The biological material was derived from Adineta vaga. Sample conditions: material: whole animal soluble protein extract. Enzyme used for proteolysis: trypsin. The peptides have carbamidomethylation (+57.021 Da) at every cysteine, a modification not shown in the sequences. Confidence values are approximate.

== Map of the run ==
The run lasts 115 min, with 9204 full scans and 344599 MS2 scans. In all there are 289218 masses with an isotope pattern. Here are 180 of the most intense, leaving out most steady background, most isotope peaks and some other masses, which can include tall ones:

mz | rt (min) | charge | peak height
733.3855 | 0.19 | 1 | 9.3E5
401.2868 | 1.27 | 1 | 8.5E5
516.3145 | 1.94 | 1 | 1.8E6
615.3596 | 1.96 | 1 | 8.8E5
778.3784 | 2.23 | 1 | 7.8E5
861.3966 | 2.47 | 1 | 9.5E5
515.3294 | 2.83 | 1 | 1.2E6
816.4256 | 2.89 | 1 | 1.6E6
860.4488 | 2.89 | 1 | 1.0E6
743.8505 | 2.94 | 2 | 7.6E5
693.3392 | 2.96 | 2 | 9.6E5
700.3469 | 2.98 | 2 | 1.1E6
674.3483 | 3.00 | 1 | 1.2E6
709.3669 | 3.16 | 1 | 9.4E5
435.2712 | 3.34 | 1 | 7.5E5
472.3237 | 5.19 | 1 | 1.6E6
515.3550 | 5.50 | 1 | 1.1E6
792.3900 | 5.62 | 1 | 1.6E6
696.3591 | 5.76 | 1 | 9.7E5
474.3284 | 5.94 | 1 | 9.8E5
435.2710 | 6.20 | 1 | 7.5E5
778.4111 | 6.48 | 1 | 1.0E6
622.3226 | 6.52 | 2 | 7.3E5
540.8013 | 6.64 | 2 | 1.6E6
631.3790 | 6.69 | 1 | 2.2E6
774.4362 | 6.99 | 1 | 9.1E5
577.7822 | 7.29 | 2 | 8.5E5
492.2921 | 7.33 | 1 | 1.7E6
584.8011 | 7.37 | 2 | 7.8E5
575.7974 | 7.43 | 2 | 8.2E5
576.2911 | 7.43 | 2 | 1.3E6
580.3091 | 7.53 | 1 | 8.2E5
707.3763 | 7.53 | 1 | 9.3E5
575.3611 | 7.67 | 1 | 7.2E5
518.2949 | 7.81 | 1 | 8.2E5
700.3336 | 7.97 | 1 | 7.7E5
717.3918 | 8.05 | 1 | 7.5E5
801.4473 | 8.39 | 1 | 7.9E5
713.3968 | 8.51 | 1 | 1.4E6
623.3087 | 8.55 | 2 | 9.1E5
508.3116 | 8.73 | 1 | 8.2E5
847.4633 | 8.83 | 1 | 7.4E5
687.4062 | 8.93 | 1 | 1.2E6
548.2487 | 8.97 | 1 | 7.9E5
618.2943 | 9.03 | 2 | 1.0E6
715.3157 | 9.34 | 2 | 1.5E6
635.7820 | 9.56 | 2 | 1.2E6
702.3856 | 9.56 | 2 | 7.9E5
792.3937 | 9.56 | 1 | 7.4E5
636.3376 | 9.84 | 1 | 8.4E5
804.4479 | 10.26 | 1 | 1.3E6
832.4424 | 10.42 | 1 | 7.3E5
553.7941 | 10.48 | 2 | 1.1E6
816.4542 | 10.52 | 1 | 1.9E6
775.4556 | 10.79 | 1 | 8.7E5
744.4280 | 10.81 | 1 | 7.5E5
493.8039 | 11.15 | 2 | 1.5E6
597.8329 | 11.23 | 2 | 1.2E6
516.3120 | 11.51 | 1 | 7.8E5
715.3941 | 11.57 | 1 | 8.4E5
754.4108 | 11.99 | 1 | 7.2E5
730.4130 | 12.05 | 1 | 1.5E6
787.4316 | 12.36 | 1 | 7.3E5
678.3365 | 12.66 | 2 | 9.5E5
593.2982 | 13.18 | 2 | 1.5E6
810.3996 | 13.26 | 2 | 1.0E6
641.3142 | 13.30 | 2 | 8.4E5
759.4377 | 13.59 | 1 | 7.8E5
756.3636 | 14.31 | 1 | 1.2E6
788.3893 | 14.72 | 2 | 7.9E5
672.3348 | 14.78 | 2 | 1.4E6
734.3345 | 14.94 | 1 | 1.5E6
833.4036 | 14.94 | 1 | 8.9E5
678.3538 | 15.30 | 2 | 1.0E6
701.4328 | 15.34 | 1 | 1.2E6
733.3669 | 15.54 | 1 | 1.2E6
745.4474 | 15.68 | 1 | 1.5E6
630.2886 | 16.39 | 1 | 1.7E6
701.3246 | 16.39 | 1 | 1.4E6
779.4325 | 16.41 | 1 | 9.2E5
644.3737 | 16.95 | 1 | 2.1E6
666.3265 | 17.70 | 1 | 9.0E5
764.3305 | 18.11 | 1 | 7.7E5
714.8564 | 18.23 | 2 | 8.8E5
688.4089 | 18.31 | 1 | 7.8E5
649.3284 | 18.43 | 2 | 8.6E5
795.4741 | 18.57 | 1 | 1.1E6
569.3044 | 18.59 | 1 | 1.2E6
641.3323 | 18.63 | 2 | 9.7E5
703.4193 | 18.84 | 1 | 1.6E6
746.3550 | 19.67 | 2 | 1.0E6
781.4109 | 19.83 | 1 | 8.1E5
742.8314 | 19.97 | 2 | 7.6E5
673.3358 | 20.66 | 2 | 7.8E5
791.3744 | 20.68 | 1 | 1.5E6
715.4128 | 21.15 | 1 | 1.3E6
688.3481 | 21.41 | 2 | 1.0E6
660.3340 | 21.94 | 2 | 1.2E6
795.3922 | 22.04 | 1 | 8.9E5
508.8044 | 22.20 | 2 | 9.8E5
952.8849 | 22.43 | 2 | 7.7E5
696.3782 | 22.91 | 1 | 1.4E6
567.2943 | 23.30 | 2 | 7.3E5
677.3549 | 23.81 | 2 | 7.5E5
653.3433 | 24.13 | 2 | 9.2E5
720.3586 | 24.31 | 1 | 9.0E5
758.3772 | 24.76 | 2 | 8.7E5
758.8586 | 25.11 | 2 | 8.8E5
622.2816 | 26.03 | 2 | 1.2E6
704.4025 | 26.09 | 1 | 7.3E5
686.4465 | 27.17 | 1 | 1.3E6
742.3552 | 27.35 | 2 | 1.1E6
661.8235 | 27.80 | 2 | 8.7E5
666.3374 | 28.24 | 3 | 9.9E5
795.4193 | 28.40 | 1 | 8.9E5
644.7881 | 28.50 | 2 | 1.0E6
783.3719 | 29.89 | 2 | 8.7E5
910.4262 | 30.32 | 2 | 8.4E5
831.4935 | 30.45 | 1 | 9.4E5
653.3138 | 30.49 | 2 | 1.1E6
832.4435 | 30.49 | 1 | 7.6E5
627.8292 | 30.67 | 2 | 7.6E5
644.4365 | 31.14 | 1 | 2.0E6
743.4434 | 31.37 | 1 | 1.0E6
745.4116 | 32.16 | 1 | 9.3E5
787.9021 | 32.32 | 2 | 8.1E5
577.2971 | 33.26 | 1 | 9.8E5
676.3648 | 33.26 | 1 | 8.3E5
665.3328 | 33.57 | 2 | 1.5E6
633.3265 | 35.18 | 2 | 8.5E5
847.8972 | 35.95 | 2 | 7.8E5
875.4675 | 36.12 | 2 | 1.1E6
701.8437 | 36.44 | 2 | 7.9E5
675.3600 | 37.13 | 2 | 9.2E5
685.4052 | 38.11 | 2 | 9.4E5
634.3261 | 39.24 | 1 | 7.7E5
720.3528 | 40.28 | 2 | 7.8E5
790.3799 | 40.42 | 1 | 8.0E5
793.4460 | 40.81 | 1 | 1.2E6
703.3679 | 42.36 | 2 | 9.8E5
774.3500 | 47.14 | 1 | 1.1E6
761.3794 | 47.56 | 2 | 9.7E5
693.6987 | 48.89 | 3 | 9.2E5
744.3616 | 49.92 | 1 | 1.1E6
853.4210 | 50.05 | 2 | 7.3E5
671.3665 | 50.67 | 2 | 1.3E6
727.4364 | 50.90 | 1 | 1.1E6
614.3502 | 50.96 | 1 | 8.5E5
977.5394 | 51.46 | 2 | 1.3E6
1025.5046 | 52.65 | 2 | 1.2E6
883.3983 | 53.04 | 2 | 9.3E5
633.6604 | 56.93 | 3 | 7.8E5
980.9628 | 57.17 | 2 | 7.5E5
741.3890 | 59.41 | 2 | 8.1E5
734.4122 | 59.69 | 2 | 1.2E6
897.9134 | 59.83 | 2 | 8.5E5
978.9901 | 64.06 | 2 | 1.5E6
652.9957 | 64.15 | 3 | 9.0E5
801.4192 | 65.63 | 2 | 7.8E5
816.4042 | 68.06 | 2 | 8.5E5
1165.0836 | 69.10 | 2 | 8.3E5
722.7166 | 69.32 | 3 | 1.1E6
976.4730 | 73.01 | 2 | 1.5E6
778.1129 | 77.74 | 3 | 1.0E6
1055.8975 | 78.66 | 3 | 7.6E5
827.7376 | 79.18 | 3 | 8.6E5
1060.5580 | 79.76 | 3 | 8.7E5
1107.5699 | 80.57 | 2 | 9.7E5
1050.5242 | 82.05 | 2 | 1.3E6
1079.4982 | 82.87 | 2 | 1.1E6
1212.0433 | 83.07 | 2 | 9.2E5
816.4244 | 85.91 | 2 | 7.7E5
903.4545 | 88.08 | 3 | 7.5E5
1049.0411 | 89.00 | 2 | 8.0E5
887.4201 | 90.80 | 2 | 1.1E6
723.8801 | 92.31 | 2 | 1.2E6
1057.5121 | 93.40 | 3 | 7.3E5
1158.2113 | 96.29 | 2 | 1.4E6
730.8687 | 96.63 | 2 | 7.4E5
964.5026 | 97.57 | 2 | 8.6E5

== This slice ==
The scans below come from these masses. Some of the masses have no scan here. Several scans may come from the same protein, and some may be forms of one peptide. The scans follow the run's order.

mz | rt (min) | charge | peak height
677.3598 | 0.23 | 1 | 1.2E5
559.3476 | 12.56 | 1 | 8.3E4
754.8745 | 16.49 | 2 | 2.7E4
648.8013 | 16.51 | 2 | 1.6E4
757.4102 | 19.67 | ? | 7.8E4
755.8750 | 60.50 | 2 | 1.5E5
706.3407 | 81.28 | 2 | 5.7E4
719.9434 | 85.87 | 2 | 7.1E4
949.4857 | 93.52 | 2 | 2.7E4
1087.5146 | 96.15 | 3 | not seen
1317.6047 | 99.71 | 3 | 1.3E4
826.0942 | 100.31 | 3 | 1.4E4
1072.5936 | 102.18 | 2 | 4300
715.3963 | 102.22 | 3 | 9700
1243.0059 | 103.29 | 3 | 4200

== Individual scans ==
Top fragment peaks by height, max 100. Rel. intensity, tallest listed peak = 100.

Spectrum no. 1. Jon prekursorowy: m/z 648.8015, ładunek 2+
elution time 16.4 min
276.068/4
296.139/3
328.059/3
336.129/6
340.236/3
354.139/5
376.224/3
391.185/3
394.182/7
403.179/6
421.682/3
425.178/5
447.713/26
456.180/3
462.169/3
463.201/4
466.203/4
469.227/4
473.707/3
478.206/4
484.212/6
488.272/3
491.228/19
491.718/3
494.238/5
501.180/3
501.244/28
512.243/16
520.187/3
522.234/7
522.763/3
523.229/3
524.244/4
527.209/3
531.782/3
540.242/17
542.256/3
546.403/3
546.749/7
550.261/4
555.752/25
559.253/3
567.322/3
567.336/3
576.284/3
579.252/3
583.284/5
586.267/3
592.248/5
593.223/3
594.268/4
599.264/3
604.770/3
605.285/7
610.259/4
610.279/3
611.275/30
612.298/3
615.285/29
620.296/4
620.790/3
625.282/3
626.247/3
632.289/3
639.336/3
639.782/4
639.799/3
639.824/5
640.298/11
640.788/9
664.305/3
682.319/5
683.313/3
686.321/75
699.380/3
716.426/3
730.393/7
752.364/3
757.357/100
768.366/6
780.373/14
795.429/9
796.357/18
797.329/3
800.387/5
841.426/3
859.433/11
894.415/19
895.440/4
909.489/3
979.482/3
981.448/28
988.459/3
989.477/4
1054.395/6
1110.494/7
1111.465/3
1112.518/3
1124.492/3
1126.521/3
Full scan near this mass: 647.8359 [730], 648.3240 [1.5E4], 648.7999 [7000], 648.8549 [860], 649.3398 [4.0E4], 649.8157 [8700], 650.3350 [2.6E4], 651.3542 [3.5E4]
Fragment ions: y4 (501.244) | y5 (615.285) | y6 (686.321) | y7 (757.357) | y8 (894.415) | y8++ (447.713) | y9 (981.448) | y9++ (491.228) | y10 (1110.494) | y10++ (555.752) | y11++ (605.285) | b4 (403.179) | b5 (540.242) | b6 (611.275) | b7 (682.319) | b8 (796.357) | y4-NH3 (484.212) | y10-H2O++ (546.749) | b5-H2O (522.234) | b7-H2O (664.305) | a5 (512.243) | a6 (583.284) | a8 (768.366) | p-H2O++ (639.799) | internal-ESH-H2O (336.129) | internal-ESH (354.139) | internal-HAAN (394.182) | internal-ESHA (425.178)
What it could be:
* SVESHAANPNDR [confident]

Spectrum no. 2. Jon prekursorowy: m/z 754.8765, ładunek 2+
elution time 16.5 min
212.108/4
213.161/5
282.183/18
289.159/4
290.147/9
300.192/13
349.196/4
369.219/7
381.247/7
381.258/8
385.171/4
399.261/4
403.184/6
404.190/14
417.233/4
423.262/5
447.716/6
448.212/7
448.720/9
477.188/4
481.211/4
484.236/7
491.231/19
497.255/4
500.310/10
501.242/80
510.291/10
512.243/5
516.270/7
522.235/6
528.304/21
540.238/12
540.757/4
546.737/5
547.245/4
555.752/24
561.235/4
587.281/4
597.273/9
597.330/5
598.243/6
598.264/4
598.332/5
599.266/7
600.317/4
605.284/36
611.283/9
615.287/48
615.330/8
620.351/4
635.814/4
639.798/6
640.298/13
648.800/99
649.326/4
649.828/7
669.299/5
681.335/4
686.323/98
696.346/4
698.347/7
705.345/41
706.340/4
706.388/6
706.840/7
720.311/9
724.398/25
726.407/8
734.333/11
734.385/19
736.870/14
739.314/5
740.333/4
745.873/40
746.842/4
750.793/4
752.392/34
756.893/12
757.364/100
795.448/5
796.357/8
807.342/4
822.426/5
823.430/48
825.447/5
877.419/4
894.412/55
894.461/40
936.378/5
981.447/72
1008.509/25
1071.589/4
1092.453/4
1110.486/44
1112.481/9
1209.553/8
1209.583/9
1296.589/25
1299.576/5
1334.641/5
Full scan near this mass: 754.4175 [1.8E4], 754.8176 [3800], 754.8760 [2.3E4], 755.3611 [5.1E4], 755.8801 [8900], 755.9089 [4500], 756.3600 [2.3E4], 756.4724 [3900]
Against scan 1, the neutral mass is about 212.15 Da heavier. The two peak together, so the shorter may have broken off the longer in the ion source. Shared peaks include scan 1's y7, y8, y8++, y9, y9++, y10, y10++ and y11++. Moved by the same mass: scan 1's b4 to 615.330 (b6 here), b5 to 752.392 (b7 here), b6 to 823.430 (b8 here), b7 to 894.461 (b9 here), b8 to 1008.509 (b10 here).
Fragment ions: y2 (290.147) | y3 (404.190) | y4 (501.242) | y5 (615.287) | y6 (686.323) | y7 (757.364) | y8 (894.412) | y8++ (447.716) | y9 (981.447) | y9++ (491.231) | y10 (1110.486) | y10++ (555.752) | y11 (1209.553) | y11++ (605.284) | y12 (1296.589) | y12++ (648.800) | y13++ (705.345) | b2 (213.161) | b3 (300.192) | b4 (399.261) | b5 (528.304) | b6 (615.330) | b7 (752.392) | b8 (823.430) | b9 (894.461) | b10 (1008.509) | b13 (1334.641) | y5-H2O (597.273) | y5-NH3 (598.264) | y6-NH3 (669.299) | y7-NH3 (740.333) | y10-H2O++ (546.737) | y10-NH3++ (547.245) | y12-H2O++ (639.798) | y12-NH3++ (640.298) | y13-H2O++ (696.346) | b3-H2O (282.183) | b4-H2O (381.247) | b5-H2O (510.291) | b6-H2O (597.330) | b7-H2O (734.385) | a5 (500.310) | a7 (724.398) | p-H2O++ (745.873) | internal-SVES (403.184)
What it could be:
* VISVESHAANPNDR [confident]

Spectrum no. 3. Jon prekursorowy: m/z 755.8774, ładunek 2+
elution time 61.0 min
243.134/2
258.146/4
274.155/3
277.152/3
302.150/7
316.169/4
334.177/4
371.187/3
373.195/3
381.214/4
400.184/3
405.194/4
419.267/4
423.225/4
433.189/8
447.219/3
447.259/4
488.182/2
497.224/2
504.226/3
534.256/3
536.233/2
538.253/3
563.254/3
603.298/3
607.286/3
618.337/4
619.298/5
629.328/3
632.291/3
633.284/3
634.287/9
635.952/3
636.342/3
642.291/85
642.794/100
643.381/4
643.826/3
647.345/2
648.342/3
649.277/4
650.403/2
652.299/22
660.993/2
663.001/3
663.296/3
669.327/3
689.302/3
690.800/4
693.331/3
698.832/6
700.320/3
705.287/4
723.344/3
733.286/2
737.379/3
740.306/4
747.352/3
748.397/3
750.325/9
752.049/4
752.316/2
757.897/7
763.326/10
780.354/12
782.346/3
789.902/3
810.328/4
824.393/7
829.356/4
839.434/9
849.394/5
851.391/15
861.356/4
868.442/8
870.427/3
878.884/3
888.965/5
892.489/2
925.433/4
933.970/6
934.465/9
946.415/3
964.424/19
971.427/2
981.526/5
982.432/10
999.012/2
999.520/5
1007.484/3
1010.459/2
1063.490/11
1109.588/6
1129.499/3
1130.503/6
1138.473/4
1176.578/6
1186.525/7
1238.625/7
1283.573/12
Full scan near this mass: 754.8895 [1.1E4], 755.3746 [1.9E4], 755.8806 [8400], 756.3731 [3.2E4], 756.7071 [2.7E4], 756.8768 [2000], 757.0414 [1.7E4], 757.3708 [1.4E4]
Fragment ions: y3 (423.225) | y4 (538.253) | y6 (652.299) | y7 (780.354) | y8 (851.391) | y9 (982.432) | y10 (1129.499) | y11 (1186.525) | y12 (1283.573) | y12++ (642.291) | y13++ (698.832) | y2-H2O (258.146) | y6-H2O (634.287) | y7-NH3 (763.326) | y9-H2O (964.424) | y12-H2O++ (633.284) | internal-PGF (302.150) | internal-PGFM (433.189) | internal-PGFMA (504.226) | internal-PGFMAQ (632.291) | y12++ 13C (642.794) | y10 13C (1130.503)
What it could be:
* IIPGFMAQGGDFEK picked at isotope +1 [confident]

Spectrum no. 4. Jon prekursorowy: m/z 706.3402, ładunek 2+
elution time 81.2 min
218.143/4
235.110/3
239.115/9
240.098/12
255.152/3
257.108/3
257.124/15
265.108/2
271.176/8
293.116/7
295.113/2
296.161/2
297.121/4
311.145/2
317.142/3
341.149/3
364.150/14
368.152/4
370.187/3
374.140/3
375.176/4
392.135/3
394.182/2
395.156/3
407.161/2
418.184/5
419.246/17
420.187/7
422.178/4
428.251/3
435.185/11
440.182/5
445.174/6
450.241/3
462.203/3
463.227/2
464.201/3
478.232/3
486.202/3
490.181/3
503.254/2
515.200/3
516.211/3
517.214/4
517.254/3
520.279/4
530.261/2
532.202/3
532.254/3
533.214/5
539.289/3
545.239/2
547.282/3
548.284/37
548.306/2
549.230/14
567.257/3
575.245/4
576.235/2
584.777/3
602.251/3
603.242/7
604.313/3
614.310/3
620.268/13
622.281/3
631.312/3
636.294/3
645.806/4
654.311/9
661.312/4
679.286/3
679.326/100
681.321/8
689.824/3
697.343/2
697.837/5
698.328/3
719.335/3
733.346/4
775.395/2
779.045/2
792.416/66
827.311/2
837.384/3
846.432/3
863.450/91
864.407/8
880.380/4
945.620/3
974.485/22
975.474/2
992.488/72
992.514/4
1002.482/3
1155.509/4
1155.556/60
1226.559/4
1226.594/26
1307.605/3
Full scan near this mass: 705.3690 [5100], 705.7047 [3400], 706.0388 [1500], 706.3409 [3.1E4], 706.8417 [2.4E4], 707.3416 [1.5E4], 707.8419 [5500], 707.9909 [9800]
Fragment ions: y3 (419.246) | y4 (548.284) | y5 (679.326) | y6 (792.416) | y7 (863.450) | y8 (992.488) | y9 (1155.556) | y10 (1226.594) | b3 (257.124) | b4 (420.187) | b5 (549.230) | b6 (620.268) | b7 (733.346) | y2-NH3 (271.176) | y5-H2O (661.312) | y7-NH3 (846.432) | y8-H2O (974.485) | y8-NH3 (975.474) | b3-H2O (239.115) | b3-NH3 (240.098) | b5-NH3 (532.202) | b6-H2O (602.251) | b6-NH3 (603.242) | p-H2O++ (697.343) | internal-AY (235.110) | internal-AYE (364.150) | internal-AAYE (435.185)
What it could be:
* NAAYEALMEMIR [confident]

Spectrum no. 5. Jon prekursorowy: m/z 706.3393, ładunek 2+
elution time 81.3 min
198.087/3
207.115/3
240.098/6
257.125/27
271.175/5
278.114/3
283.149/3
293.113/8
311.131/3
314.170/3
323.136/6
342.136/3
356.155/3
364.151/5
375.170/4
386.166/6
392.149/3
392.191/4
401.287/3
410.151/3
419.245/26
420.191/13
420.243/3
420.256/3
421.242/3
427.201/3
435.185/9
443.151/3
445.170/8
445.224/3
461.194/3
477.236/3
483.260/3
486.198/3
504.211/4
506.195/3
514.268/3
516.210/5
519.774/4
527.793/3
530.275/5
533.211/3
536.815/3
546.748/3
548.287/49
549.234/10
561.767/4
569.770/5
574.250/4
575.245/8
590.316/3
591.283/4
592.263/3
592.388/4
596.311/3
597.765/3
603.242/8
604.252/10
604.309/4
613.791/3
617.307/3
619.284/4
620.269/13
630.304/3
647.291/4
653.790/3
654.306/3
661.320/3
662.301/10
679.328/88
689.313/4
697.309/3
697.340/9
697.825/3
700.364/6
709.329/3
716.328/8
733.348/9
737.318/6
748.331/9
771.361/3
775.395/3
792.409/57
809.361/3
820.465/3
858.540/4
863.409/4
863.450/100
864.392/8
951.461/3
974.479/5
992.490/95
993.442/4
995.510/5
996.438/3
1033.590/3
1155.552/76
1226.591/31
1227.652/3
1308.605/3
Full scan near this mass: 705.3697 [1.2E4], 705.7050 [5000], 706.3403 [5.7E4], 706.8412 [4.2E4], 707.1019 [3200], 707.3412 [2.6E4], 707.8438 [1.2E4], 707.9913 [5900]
Same precursor as scan 4 and at about the same time. The peaks in common include scan 4's y3, y4, y5, y6, y7, y8, y9 and y10.
Fragment ions: y3 (419.245) | y4 (548.287) | y5 (679.328) | y6 (792.409) | y7 (863.450) | y8 (992.490) | y9 (1155.552) | y10 (1226.591) | y10++ (613.791) | b3 (257.125) | b4 (420.191) | b5 (549.234) | b6 (620.269) | b7 (733.348) | b8 (864.392) | b9 (993.442) | y2-NH3 (271.175) | y4-H2O (530.275) | y5-H2O (661.320) | y5-NH3 (662.301) | y6-NH3 (775.395) | y8-H2O (974.479) | y9-NH3++ (569.770) | b3-NH3 (240.098) | b6-NH3 (603.242) | b7-NH3 (716.328) | a4 (392.191) | p-H2O++ (697.340) | p-NH3++ (697.825) | internal-YE (293.113) | internal-EAL (314.170) | internal-AYE (364.151) | internal-AAYE (435.185) | internal-YEAL (477.236)
What it could be:
* NAAYEALMEMIR [confident]

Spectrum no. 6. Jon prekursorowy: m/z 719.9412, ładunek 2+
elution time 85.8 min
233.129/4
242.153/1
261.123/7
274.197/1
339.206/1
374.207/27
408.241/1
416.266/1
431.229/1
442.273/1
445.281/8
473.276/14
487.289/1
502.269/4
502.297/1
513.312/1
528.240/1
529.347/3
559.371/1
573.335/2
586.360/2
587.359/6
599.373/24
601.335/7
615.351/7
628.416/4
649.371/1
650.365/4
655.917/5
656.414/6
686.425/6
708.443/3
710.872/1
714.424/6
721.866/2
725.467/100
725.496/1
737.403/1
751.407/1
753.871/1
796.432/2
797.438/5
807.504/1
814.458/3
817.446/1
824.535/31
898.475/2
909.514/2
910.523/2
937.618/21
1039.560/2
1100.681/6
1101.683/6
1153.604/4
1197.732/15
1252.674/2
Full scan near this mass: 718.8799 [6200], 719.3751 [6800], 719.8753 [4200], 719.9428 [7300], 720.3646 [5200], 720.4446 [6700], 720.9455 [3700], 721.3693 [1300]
Fragment ions: y3 (416.266) | y4 (529.347) | y5 (628.416) | y6 (725.467) | y7 (824.535) | y8 (937.618) | y9 (1100.681) | y10 (1197.732) | y10++ (599.373) | y11++ (655.917) | b3 (242.153) | b4 (339.206) | b5 (502.269) | b6 (615.351) | b7 (714.424) | b9 (910.523) | y6-NH3 (708.443) | y7-NH3 (807.504) | a6 (587.359) | a7 (686.425) | internal-PY-CO (233.129) | internal-PY (261.123) | internal-LPY (374.207) | internal-PYLV (473.276) | internal-LPYL (487.289) | y11++ 13C (656.414) | y9 13C (1101.683)
What it could be:
* GALPYLVPVLLQR [confident]
Probable second peptide in the scan: ANVNEIFFDLVR/2 at m/z 718.88, with y4 (502.297) | b5 (528.240) | y5 (649.371) | y6 (796.432)

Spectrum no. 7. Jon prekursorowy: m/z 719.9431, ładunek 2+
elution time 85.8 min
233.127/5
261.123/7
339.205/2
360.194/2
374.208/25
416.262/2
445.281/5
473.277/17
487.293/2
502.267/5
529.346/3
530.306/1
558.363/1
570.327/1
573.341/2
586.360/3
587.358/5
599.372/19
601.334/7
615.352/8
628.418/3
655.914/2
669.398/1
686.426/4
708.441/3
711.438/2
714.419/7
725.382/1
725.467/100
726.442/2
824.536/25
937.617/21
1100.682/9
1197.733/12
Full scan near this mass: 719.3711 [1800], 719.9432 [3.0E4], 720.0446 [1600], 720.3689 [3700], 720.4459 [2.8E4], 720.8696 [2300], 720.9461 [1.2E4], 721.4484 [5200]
Same precursor as scan 6 and at about the same time. The peaks in common include scan 6's y5, y6, y7, y8, y9, y10, y10++ and y11++.
Fragment ions: y3 (416.262) | y4 (529.346) | y5 (628.418) | y6 (725.467) | y7 (824.536) | y8 (937.617) | y9 (1100.682) | y10 (1197.733) | y10++ (599.372) | y11++ (655.914) | b4 (339.205) | b5 (502.267) | b6 (615.352) | b7 (714.419) | y6-NH3 (708.441) | a6 (587.358) | a7 (686.426) | internal-PY-CO (233.127) | internal-PY (261.123) | internal-LPY (374.208) | internal-PYLV (473.277) | internal-LPYL (487.293) | internal-PYLVP (570.327) | internal-PYLVPV (669.398)
What it could be:
* GALPYLVPVLLQR [confident]

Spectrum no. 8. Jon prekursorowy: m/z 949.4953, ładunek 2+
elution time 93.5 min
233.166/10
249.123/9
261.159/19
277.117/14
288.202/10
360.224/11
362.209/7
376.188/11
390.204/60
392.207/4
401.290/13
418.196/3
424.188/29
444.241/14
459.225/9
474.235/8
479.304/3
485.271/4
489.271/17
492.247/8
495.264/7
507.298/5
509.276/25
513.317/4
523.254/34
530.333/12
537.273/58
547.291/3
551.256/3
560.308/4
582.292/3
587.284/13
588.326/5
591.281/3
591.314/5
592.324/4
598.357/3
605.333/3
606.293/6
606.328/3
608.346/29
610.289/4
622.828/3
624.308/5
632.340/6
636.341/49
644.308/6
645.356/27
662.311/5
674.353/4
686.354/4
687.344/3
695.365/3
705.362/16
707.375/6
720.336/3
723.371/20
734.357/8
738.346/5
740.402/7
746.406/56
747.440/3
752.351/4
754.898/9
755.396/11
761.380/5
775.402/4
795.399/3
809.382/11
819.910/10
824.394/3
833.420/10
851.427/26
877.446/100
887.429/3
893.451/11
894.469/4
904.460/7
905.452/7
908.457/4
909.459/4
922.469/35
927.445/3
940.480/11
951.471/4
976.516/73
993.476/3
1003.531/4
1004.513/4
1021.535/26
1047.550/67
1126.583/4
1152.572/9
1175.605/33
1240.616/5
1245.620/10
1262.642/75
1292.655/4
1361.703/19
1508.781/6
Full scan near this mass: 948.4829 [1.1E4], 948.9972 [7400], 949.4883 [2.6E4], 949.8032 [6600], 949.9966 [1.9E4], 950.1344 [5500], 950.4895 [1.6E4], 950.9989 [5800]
Fragment ions: y2 (288.202) | y3 (401.290) | y4 (530.333) | b2 (261.159) | b3 (390.204) | b4 (537.273) | b5 (636.341) | b6 (723.371) | b7 (851.427) | b8 (922.469) | b9 (1021.535) | b6-H2O (705.362) | b7-H2O (833.420) | b8-H2O (904.460) | b8-NH3 (905.452) | b9-H2O (1003.531) | b9-NH3 (1004.513) | a2 (233.166) | a3 (362.209) | a4 (509.276) | a5 (608.346) | a8 (894.469) | internal-EFV (376.188) | internal-FEF (424.188) | internal-FEFV (523.254)
What it could be:
* IFEFVSQAVM[+15.9949]TPELIR picked at isotope +2 [leaning]
* IFEFVSQAVMTP[+15.9949]ELIR picked at isotope +2 [doubtful]
The doubt is over which residue is modified.

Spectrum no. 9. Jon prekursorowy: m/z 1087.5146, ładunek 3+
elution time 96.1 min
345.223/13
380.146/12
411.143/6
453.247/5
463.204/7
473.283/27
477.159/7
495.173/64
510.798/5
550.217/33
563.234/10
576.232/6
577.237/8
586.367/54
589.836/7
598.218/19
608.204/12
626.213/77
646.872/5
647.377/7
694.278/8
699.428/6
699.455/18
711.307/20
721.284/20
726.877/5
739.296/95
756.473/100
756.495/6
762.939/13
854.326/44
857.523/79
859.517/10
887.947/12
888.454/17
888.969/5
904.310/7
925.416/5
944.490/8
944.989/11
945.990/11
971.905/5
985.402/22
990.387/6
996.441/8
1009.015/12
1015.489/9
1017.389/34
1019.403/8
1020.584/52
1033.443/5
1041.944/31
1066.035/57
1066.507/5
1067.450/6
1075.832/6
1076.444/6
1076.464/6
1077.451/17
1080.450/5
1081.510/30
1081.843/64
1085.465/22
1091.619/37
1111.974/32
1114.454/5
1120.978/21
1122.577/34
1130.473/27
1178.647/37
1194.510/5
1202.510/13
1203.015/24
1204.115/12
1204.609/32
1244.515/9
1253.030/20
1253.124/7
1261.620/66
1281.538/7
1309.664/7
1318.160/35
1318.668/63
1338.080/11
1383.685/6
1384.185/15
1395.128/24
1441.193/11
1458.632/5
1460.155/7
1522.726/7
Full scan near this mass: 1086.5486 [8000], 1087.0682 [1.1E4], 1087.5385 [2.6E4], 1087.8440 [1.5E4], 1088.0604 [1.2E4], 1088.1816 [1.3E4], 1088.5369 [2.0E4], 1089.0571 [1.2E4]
Fragment ions: y3 (345.223) | y4 (473.283) | y5 (586.367) | y6 (699.455) | y7 (756.473) | y8 (857.523) | y9 (1020.584) | y9++ (510.798) | y10 (1091.619) | y11 (1178.647) | y11++ (589.836) | y16++ (887.947) | y17++ (944.490) | y18++ (1009.015) | y19++ (1066.035) | y20++ (1122.577) | y21++ (1204.115) | y22++ (1261.620) | y23++ (1318.160) | y24++ (1383.685) | y25++ (1441.193) | y26++ (1522.726) | y26+++ (1015.489) | b3 (380.146) | b4 (495.173) | b5 (626.213) | b6 (739.296) | b7 (854.326) | b8 (1017.389) | b9 (1130.473) | b10 (1244.515) | b16++ (985.402) | b17++ (1041.944) | b18++ (1085.465) | b19++ (1120.978) | b20++ (1202.510) | b21++ (1253.030) | b22++ (1281.538) | b23++ (1338.080) | y22-NH3++ (1253.124) | y23-NH3++ (1309.664) | b4-H2O (477.159) | b5-H2O (608.204) | b6-H2O (721.284) | b17-NH3++ (1033.443) | b18-H2O++ (1076.444) | b19-H2O++ (1111.974) | a5 (598.218) | a6 (711.307) | p-H2O+++ (1081.510) | p-NH3+++ (1081.843) | y16++ 13C (888.454) | y17++ 13C (944.989) | b20++ 13C (1203.015) | y21++ 13C (1204.609) | y23++ 13C (1318.668) | y24++ 13C (1384.185)
What it could be:
* TDYDMIDYLNELHEGCLSAYTGIIQGLR [confident]

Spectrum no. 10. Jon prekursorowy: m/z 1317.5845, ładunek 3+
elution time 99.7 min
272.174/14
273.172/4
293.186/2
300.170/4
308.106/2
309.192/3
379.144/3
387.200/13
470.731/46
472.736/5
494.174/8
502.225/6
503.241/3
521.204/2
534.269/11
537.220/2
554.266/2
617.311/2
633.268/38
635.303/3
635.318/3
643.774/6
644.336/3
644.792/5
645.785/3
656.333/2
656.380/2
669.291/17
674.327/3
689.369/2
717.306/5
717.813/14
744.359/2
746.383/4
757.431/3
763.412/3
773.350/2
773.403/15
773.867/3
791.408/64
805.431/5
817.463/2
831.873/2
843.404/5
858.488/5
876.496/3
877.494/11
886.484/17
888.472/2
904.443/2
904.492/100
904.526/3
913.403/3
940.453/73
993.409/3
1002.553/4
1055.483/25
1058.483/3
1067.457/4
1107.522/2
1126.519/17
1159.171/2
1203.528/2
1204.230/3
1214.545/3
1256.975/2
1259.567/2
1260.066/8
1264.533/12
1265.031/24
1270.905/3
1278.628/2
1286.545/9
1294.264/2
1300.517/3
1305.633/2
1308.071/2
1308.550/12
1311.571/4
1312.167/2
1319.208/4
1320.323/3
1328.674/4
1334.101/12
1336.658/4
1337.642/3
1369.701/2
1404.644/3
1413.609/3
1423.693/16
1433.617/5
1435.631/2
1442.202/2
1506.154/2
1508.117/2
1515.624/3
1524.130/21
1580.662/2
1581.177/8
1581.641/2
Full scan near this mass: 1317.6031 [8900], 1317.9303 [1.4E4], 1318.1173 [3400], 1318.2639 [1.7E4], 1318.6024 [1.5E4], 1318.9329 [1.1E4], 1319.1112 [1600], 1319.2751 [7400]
Fragment ions: no ion series assigned
What it could be: unknown

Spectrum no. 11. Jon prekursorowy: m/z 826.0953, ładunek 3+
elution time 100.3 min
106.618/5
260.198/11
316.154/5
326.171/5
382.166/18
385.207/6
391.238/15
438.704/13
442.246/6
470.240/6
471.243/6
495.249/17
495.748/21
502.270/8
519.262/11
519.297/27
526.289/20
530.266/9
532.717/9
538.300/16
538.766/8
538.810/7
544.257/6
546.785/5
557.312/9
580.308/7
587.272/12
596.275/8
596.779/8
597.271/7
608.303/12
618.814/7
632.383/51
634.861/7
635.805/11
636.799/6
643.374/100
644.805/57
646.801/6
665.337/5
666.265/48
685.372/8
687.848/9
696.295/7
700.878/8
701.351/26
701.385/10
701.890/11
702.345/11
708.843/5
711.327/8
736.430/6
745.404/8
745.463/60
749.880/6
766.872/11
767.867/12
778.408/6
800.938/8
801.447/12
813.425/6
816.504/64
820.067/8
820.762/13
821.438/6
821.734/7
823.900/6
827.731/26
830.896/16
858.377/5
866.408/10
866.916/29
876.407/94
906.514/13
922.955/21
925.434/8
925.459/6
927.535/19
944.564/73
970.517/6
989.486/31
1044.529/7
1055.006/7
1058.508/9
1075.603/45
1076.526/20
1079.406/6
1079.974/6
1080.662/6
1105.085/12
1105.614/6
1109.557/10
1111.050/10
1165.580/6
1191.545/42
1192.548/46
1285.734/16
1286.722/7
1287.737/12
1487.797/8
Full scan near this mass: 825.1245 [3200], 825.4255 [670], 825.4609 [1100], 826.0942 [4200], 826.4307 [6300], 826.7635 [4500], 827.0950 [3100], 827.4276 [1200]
Fragment ions: y2 (260.198) | y3 (391.238) | y4 (519.297) | y5 (632.383) | y6 (745.463) | y7 (816.504) | y8 (944.564) | y9 (1075.603) | y9++ (538.300) | y11 (1285.734) | y11++ (643.374) | y12++ (700.878) | y13 (1487.797) | y14++ (800.938) | b6 (666.265) | b7++ (382.166) | b8 (876.407) | b8++ (438.704) | b9 (989.486) | b9++ (495.249) | b10 (1076.526) | b10++ (538.766) | b11 (1191.545) | b11++ (596.275) | b12++ (644.805) | b13++ (701.351) | b14++ (766.872) | b15++ (830.896) | b16++ (866.408) | b17++ (922.955) | b21++ (1165.580) | y4-NH3 (502.270) | y8-NH3 (927.535) | y11-NH3++ (634.861) | b8-H2O (858.377) | b10-H2O (1058.508) | b11-H2O++ (587.272) | b12-H2O++ (635.805) | internal-ISD (316.154) | internal-DPI (326.171) | internal-PLISD (526.289) | internal-PNDAPL (608.303) | b9++ 13C (495.748) | b11++ 13C (596.779) | y12++ 13C (701.385) | y12++ 13C2 (701.890) | b11 13C (1192.548)
What it could be:
* MHPNDAPLISDPIMQALLQMLK [confident]

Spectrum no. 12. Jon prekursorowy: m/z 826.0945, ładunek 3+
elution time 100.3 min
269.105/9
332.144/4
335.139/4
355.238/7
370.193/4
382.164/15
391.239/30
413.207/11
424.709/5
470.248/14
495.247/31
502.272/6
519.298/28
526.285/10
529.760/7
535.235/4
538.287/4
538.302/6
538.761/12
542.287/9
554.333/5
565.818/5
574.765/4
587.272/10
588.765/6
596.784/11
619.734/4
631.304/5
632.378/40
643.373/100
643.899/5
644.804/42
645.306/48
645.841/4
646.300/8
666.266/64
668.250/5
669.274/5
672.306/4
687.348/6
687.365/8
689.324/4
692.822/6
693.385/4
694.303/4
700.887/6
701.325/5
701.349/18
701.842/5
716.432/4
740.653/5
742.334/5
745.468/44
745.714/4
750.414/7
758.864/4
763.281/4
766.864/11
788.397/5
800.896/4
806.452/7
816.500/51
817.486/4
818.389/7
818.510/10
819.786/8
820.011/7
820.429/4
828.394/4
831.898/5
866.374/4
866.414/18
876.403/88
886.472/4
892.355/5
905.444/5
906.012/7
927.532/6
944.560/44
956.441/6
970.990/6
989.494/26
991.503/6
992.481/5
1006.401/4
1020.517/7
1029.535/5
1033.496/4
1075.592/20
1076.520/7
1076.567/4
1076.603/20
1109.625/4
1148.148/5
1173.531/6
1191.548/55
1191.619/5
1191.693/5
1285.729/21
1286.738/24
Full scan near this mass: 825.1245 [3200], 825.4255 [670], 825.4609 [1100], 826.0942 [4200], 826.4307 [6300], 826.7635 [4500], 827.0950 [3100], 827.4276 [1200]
The same precursor as scan 11 and at about the same time. Shared peaks include that scan's y6, y7, y8, y9, y9++, y11, y11++ and y12++.
Fragment ions: y3 (391.239) | y4 (519.298) | y5 (632.378) | y6 (745.468) | y7 (816.500) | y8 (944.560) | y9 (1075.592) | y9++ (538.302) | y11 (1285.729) | y11++ (643.373) | y12++ (700.887) | y16++ (906.012) | b2 (269.105) | b6 (666.266) | b7++ (382.164) | b8 (876.403) | b9 (989.494) | b9++ (495.247) | b10 (1076.520) | b10++ (538.761) | b11 (1191.548) | b12++ (644.804) | b13++ (701.349) | b14++ (766.864) | b16++ (866.414) | y4-NH3 (502.272) | y8-NH3 (927.532) | b10-H2O++ (529.760) | b11-H2O (1173.531) | b11-H2O++ (587.272) | b18-NH3++ (970.990) | p-NH3+++ (820.429) | internal-PLISD (526.285) | b12++ 13C (645.306) | y9 13C (1076.603) | y11 13C (1286.738)
What it could be:
* MHPNDAPLISDPIMQALLQMLK [confident]

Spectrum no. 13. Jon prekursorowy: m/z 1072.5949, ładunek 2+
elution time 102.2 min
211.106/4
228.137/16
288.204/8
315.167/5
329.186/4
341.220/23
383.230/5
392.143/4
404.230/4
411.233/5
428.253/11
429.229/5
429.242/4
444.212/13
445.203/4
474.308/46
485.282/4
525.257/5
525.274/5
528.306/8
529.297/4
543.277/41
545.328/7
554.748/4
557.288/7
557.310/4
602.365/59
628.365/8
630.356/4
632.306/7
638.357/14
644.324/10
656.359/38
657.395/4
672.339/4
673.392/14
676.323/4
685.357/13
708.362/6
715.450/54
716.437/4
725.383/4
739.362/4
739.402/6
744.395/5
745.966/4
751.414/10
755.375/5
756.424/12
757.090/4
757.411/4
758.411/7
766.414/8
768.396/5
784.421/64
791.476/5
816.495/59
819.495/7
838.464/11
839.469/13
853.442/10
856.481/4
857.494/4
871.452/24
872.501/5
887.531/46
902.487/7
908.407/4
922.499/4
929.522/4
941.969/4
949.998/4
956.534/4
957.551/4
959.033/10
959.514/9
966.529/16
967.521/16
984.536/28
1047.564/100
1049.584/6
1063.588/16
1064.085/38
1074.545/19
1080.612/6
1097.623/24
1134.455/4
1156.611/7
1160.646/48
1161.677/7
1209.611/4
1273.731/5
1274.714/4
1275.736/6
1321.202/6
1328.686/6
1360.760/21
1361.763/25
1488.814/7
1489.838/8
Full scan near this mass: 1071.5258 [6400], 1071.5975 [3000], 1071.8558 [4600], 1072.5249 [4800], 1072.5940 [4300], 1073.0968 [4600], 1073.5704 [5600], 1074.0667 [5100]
Fragment ions: y2 (288.204) | y4 (474.308) | y5 (602.365) | y6 (715.450) | y7 (816.495) | y8 (887.531) | y9 (1047.564) | y10 (1160.646) | y11 (1273.731) | y12 (1360.760) | y13 (1488.814) | y16++ (902.487) | y17++ (959.033) | b2 (228.137) | b3 (341.220) | b4 (428.253) | b5 (543.277) | b6 (656.359) | b7 (784.421) | b8 (871.452) | b9 (984.536) | b10 (1097.623) | b12 (1328.686) | y11-H2O++ (628.365) | b2-NH3 (211.106) | b5-H2O (525.274) | b6-H2O (638.357) | b7-H2O (766.414) | b8-H2O (853.442) | b9-H2O (966.529) | b9-NH3 (967.521) | a7 (756.424) | p-H2O++ (1063.588) | p-NH3++ (1064.085) | internal-QSV (315.167) | internal-QISD (444.212) | y12 13C (1361.763)
What it could be:
* VQISDLQSLLCATLQSVLR [confident]

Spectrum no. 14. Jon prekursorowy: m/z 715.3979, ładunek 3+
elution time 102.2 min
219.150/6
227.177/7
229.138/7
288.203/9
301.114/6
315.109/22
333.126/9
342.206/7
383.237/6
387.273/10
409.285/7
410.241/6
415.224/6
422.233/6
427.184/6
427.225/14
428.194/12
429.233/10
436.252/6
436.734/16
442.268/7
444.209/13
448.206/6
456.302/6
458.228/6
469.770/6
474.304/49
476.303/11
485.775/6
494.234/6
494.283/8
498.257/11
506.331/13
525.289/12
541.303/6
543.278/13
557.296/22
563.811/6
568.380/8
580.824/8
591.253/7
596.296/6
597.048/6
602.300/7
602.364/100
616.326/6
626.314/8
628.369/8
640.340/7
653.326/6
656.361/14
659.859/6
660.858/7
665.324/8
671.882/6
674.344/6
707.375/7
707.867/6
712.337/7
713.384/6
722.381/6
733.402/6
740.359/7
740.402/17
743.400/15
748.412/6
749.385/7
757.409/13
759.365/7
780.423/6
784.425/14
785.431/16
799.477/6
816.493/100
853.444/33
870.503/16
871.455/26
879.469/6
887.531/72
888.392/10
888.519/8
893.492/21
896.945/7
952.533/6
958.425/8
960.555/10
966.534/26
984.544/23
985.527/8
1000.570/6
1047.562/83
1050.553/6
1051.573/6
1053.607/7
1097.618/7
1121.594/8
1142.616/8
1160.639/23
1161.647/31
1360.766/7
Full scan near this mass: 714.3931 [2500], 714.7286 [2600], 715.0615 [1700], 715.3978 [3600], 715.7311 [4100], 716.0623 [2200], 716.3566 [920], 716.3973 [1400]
Same neutral mass as scan 13, in a different charge state and at about the same time. The peaks in common include that scan's y2, y4, y5, y7, y8, y9, y10 and y12.
Fragment ions: y2 (288.203) | y3 (387.273) | y4 (474.304) | y5 (602.364) | y7 (816.493) | y8 (887.531) | y9 (1047.562) | y10 (1160.639) | y10++ (580.824) | y12 (1360.766) | b5 (543.278) | b6 (656.361) | b7 (784.425) | b8 (871.455) | b9 (984.544) | b10 (1097.618) | y4-NH3++ (229.138) | y7-NH3 (799.477) | y8-NH3 (870.503) | y11-H2O++ (628.369) | y12-H2O++ (671.882) | y16-H2O++ (893.492) | b4-H2O (410.241) | b8-H2O (853.444) | b9-H2O (966.534) | internal-LL (227.177) | internal-CAT (333.126) | internal-ISDL (429.233) | internal-LQSL (442.268) | internal-QISD (444.209) | y10 13C (1161.647)
What it could be:
* VQISDLQSLLCATLQSVLR [confident]

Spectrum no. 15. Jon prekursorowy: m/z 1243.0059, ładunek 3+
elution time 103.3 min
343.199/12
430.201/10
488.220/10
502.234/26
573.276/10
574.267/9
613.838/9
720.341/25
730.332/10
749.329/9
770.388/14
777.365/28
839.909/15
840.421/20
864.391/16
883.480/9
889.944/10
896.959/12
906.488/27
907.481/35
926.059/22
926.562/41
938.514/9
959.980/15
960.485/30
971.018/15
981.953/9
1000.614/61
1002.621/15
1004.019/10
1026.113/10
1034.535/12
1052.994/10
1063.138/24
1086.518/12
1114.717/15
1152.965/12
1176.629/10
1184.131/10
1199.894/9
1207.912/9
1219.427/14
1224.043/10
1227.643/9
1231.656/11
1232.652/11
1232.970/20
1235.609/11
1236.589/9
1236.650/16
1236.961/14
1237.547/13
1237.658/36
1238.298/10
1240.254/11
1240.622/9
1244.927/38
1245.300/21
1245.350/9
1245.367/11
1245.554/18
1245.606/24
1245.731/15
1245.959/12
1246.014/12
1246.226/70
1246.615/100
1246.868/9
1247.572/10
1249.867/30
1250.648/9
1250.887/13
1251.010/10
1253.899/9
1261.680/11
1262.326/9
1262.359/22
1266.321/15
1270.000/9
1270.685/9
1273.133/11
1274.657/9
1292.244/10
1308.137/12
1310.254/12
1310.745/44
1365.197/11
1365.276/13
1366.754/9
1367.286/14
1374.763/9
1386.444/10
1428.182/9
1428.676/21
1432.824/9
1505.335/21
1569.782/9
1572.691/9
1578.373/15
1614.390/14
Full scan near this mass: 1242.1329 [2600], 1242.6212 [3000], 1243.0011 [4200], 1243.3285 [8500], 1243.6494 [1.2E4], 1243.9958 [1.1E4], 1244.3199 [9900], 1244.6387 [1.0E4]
Fragment ions: y8 (1000.614) | y16++ (926.059) | y18++ (1026.113) | y23++ (1245.731) | y24++ (1310.254) | b5 (502.234) | b6 (573.276) | b7 (720.341) | b8 (777.365) | b9 (864.391) | b12 (1237.547) | y16++ 13C (926.562)
What it could be:
* EAAVMAFGSMLEGPDVASIKPIAE[+14.0157]QAVPFLLELLR [doubtful]
* EAAVMAFGSMLEGPDVASIK[+14.0157]PIAEQAVPFLLELLR [doubtful]
The doubt is over which residue is modified.

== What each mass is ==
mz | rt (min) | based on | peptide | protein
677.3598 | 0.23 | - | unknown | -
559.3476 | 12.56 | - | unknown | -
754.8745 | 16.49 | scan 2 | VISVESHAANPNDR | Importin N-terminal domain-containing protein (A0A814YVL5)
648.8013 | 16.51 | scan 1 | SVESHAANPNDR | Importin N-terminal domain-containing protein (A0A814YVL5)
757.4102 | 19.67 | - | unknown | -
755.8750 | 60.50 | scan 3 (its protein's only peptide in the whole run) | IIPGFMAQGGDFEK picked at isotope +1 | peptidylprolyl isomerase (A0A816E6N9) (rests on one peptide)
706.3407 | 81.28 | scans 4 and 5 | NAAYEALMEMIR | Importin N-terminal domain-containing protein (A0A814YVL5)
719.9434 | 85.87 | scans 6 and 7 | GALPYLVPVLLQR | Importin N-terminal domain-containing protein (A0A814YVL5)
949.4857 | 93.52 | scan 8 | IFEFVSQAVM[+15.9949]TPELIR picked at isotope +2 (site uncertain) | Importin N-terminal domain-containing protein (A0A814YVL5)
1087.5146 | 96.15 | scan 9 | TDYDMIDYLNELHEGCLSAYTGIIQGLR | Importin N-terminal domain-containing protein (A0A814YVL5)
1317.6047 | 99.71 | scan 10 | unknown | -
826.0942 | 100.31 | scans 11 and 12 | MHPNDAPLISDPIMQALLQMLK | Importin N-terminal domain-containing protein (A0A814YVL5)
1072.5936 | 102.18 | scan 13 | VQISDLQSLLCATLQSVLR | Importin N-terminal domain-containing protein (A0A814YVL5)
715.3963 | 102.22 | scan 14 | VQISDLQSLLCATLQSVLR | Importin N-terminal domain-containing protein (A0A814YVL5)
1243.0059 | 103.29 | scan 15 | EAAVMAFGSMLEGPDVASIKPIAE[+14.0157]QAVPFLLELLR (only a guess) | Importin N-terminal domain-containing protein (A0A814YVL5), if the peptide is right

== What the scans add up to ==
- Scans 1, 2, 4, 5, 6, 7, 8, 9, 11, 12, 13 and 14: 8 peptides of Importin N-terminal domain-containing protein (EDS130_LOCUS27119, A0A814YVL5, Adineta ricciae). These scans cover residues 318-330, 436-451, 527-538, 562-594, 596-617 and 752-779 of its 882 residues. Scan 15 may belong here too.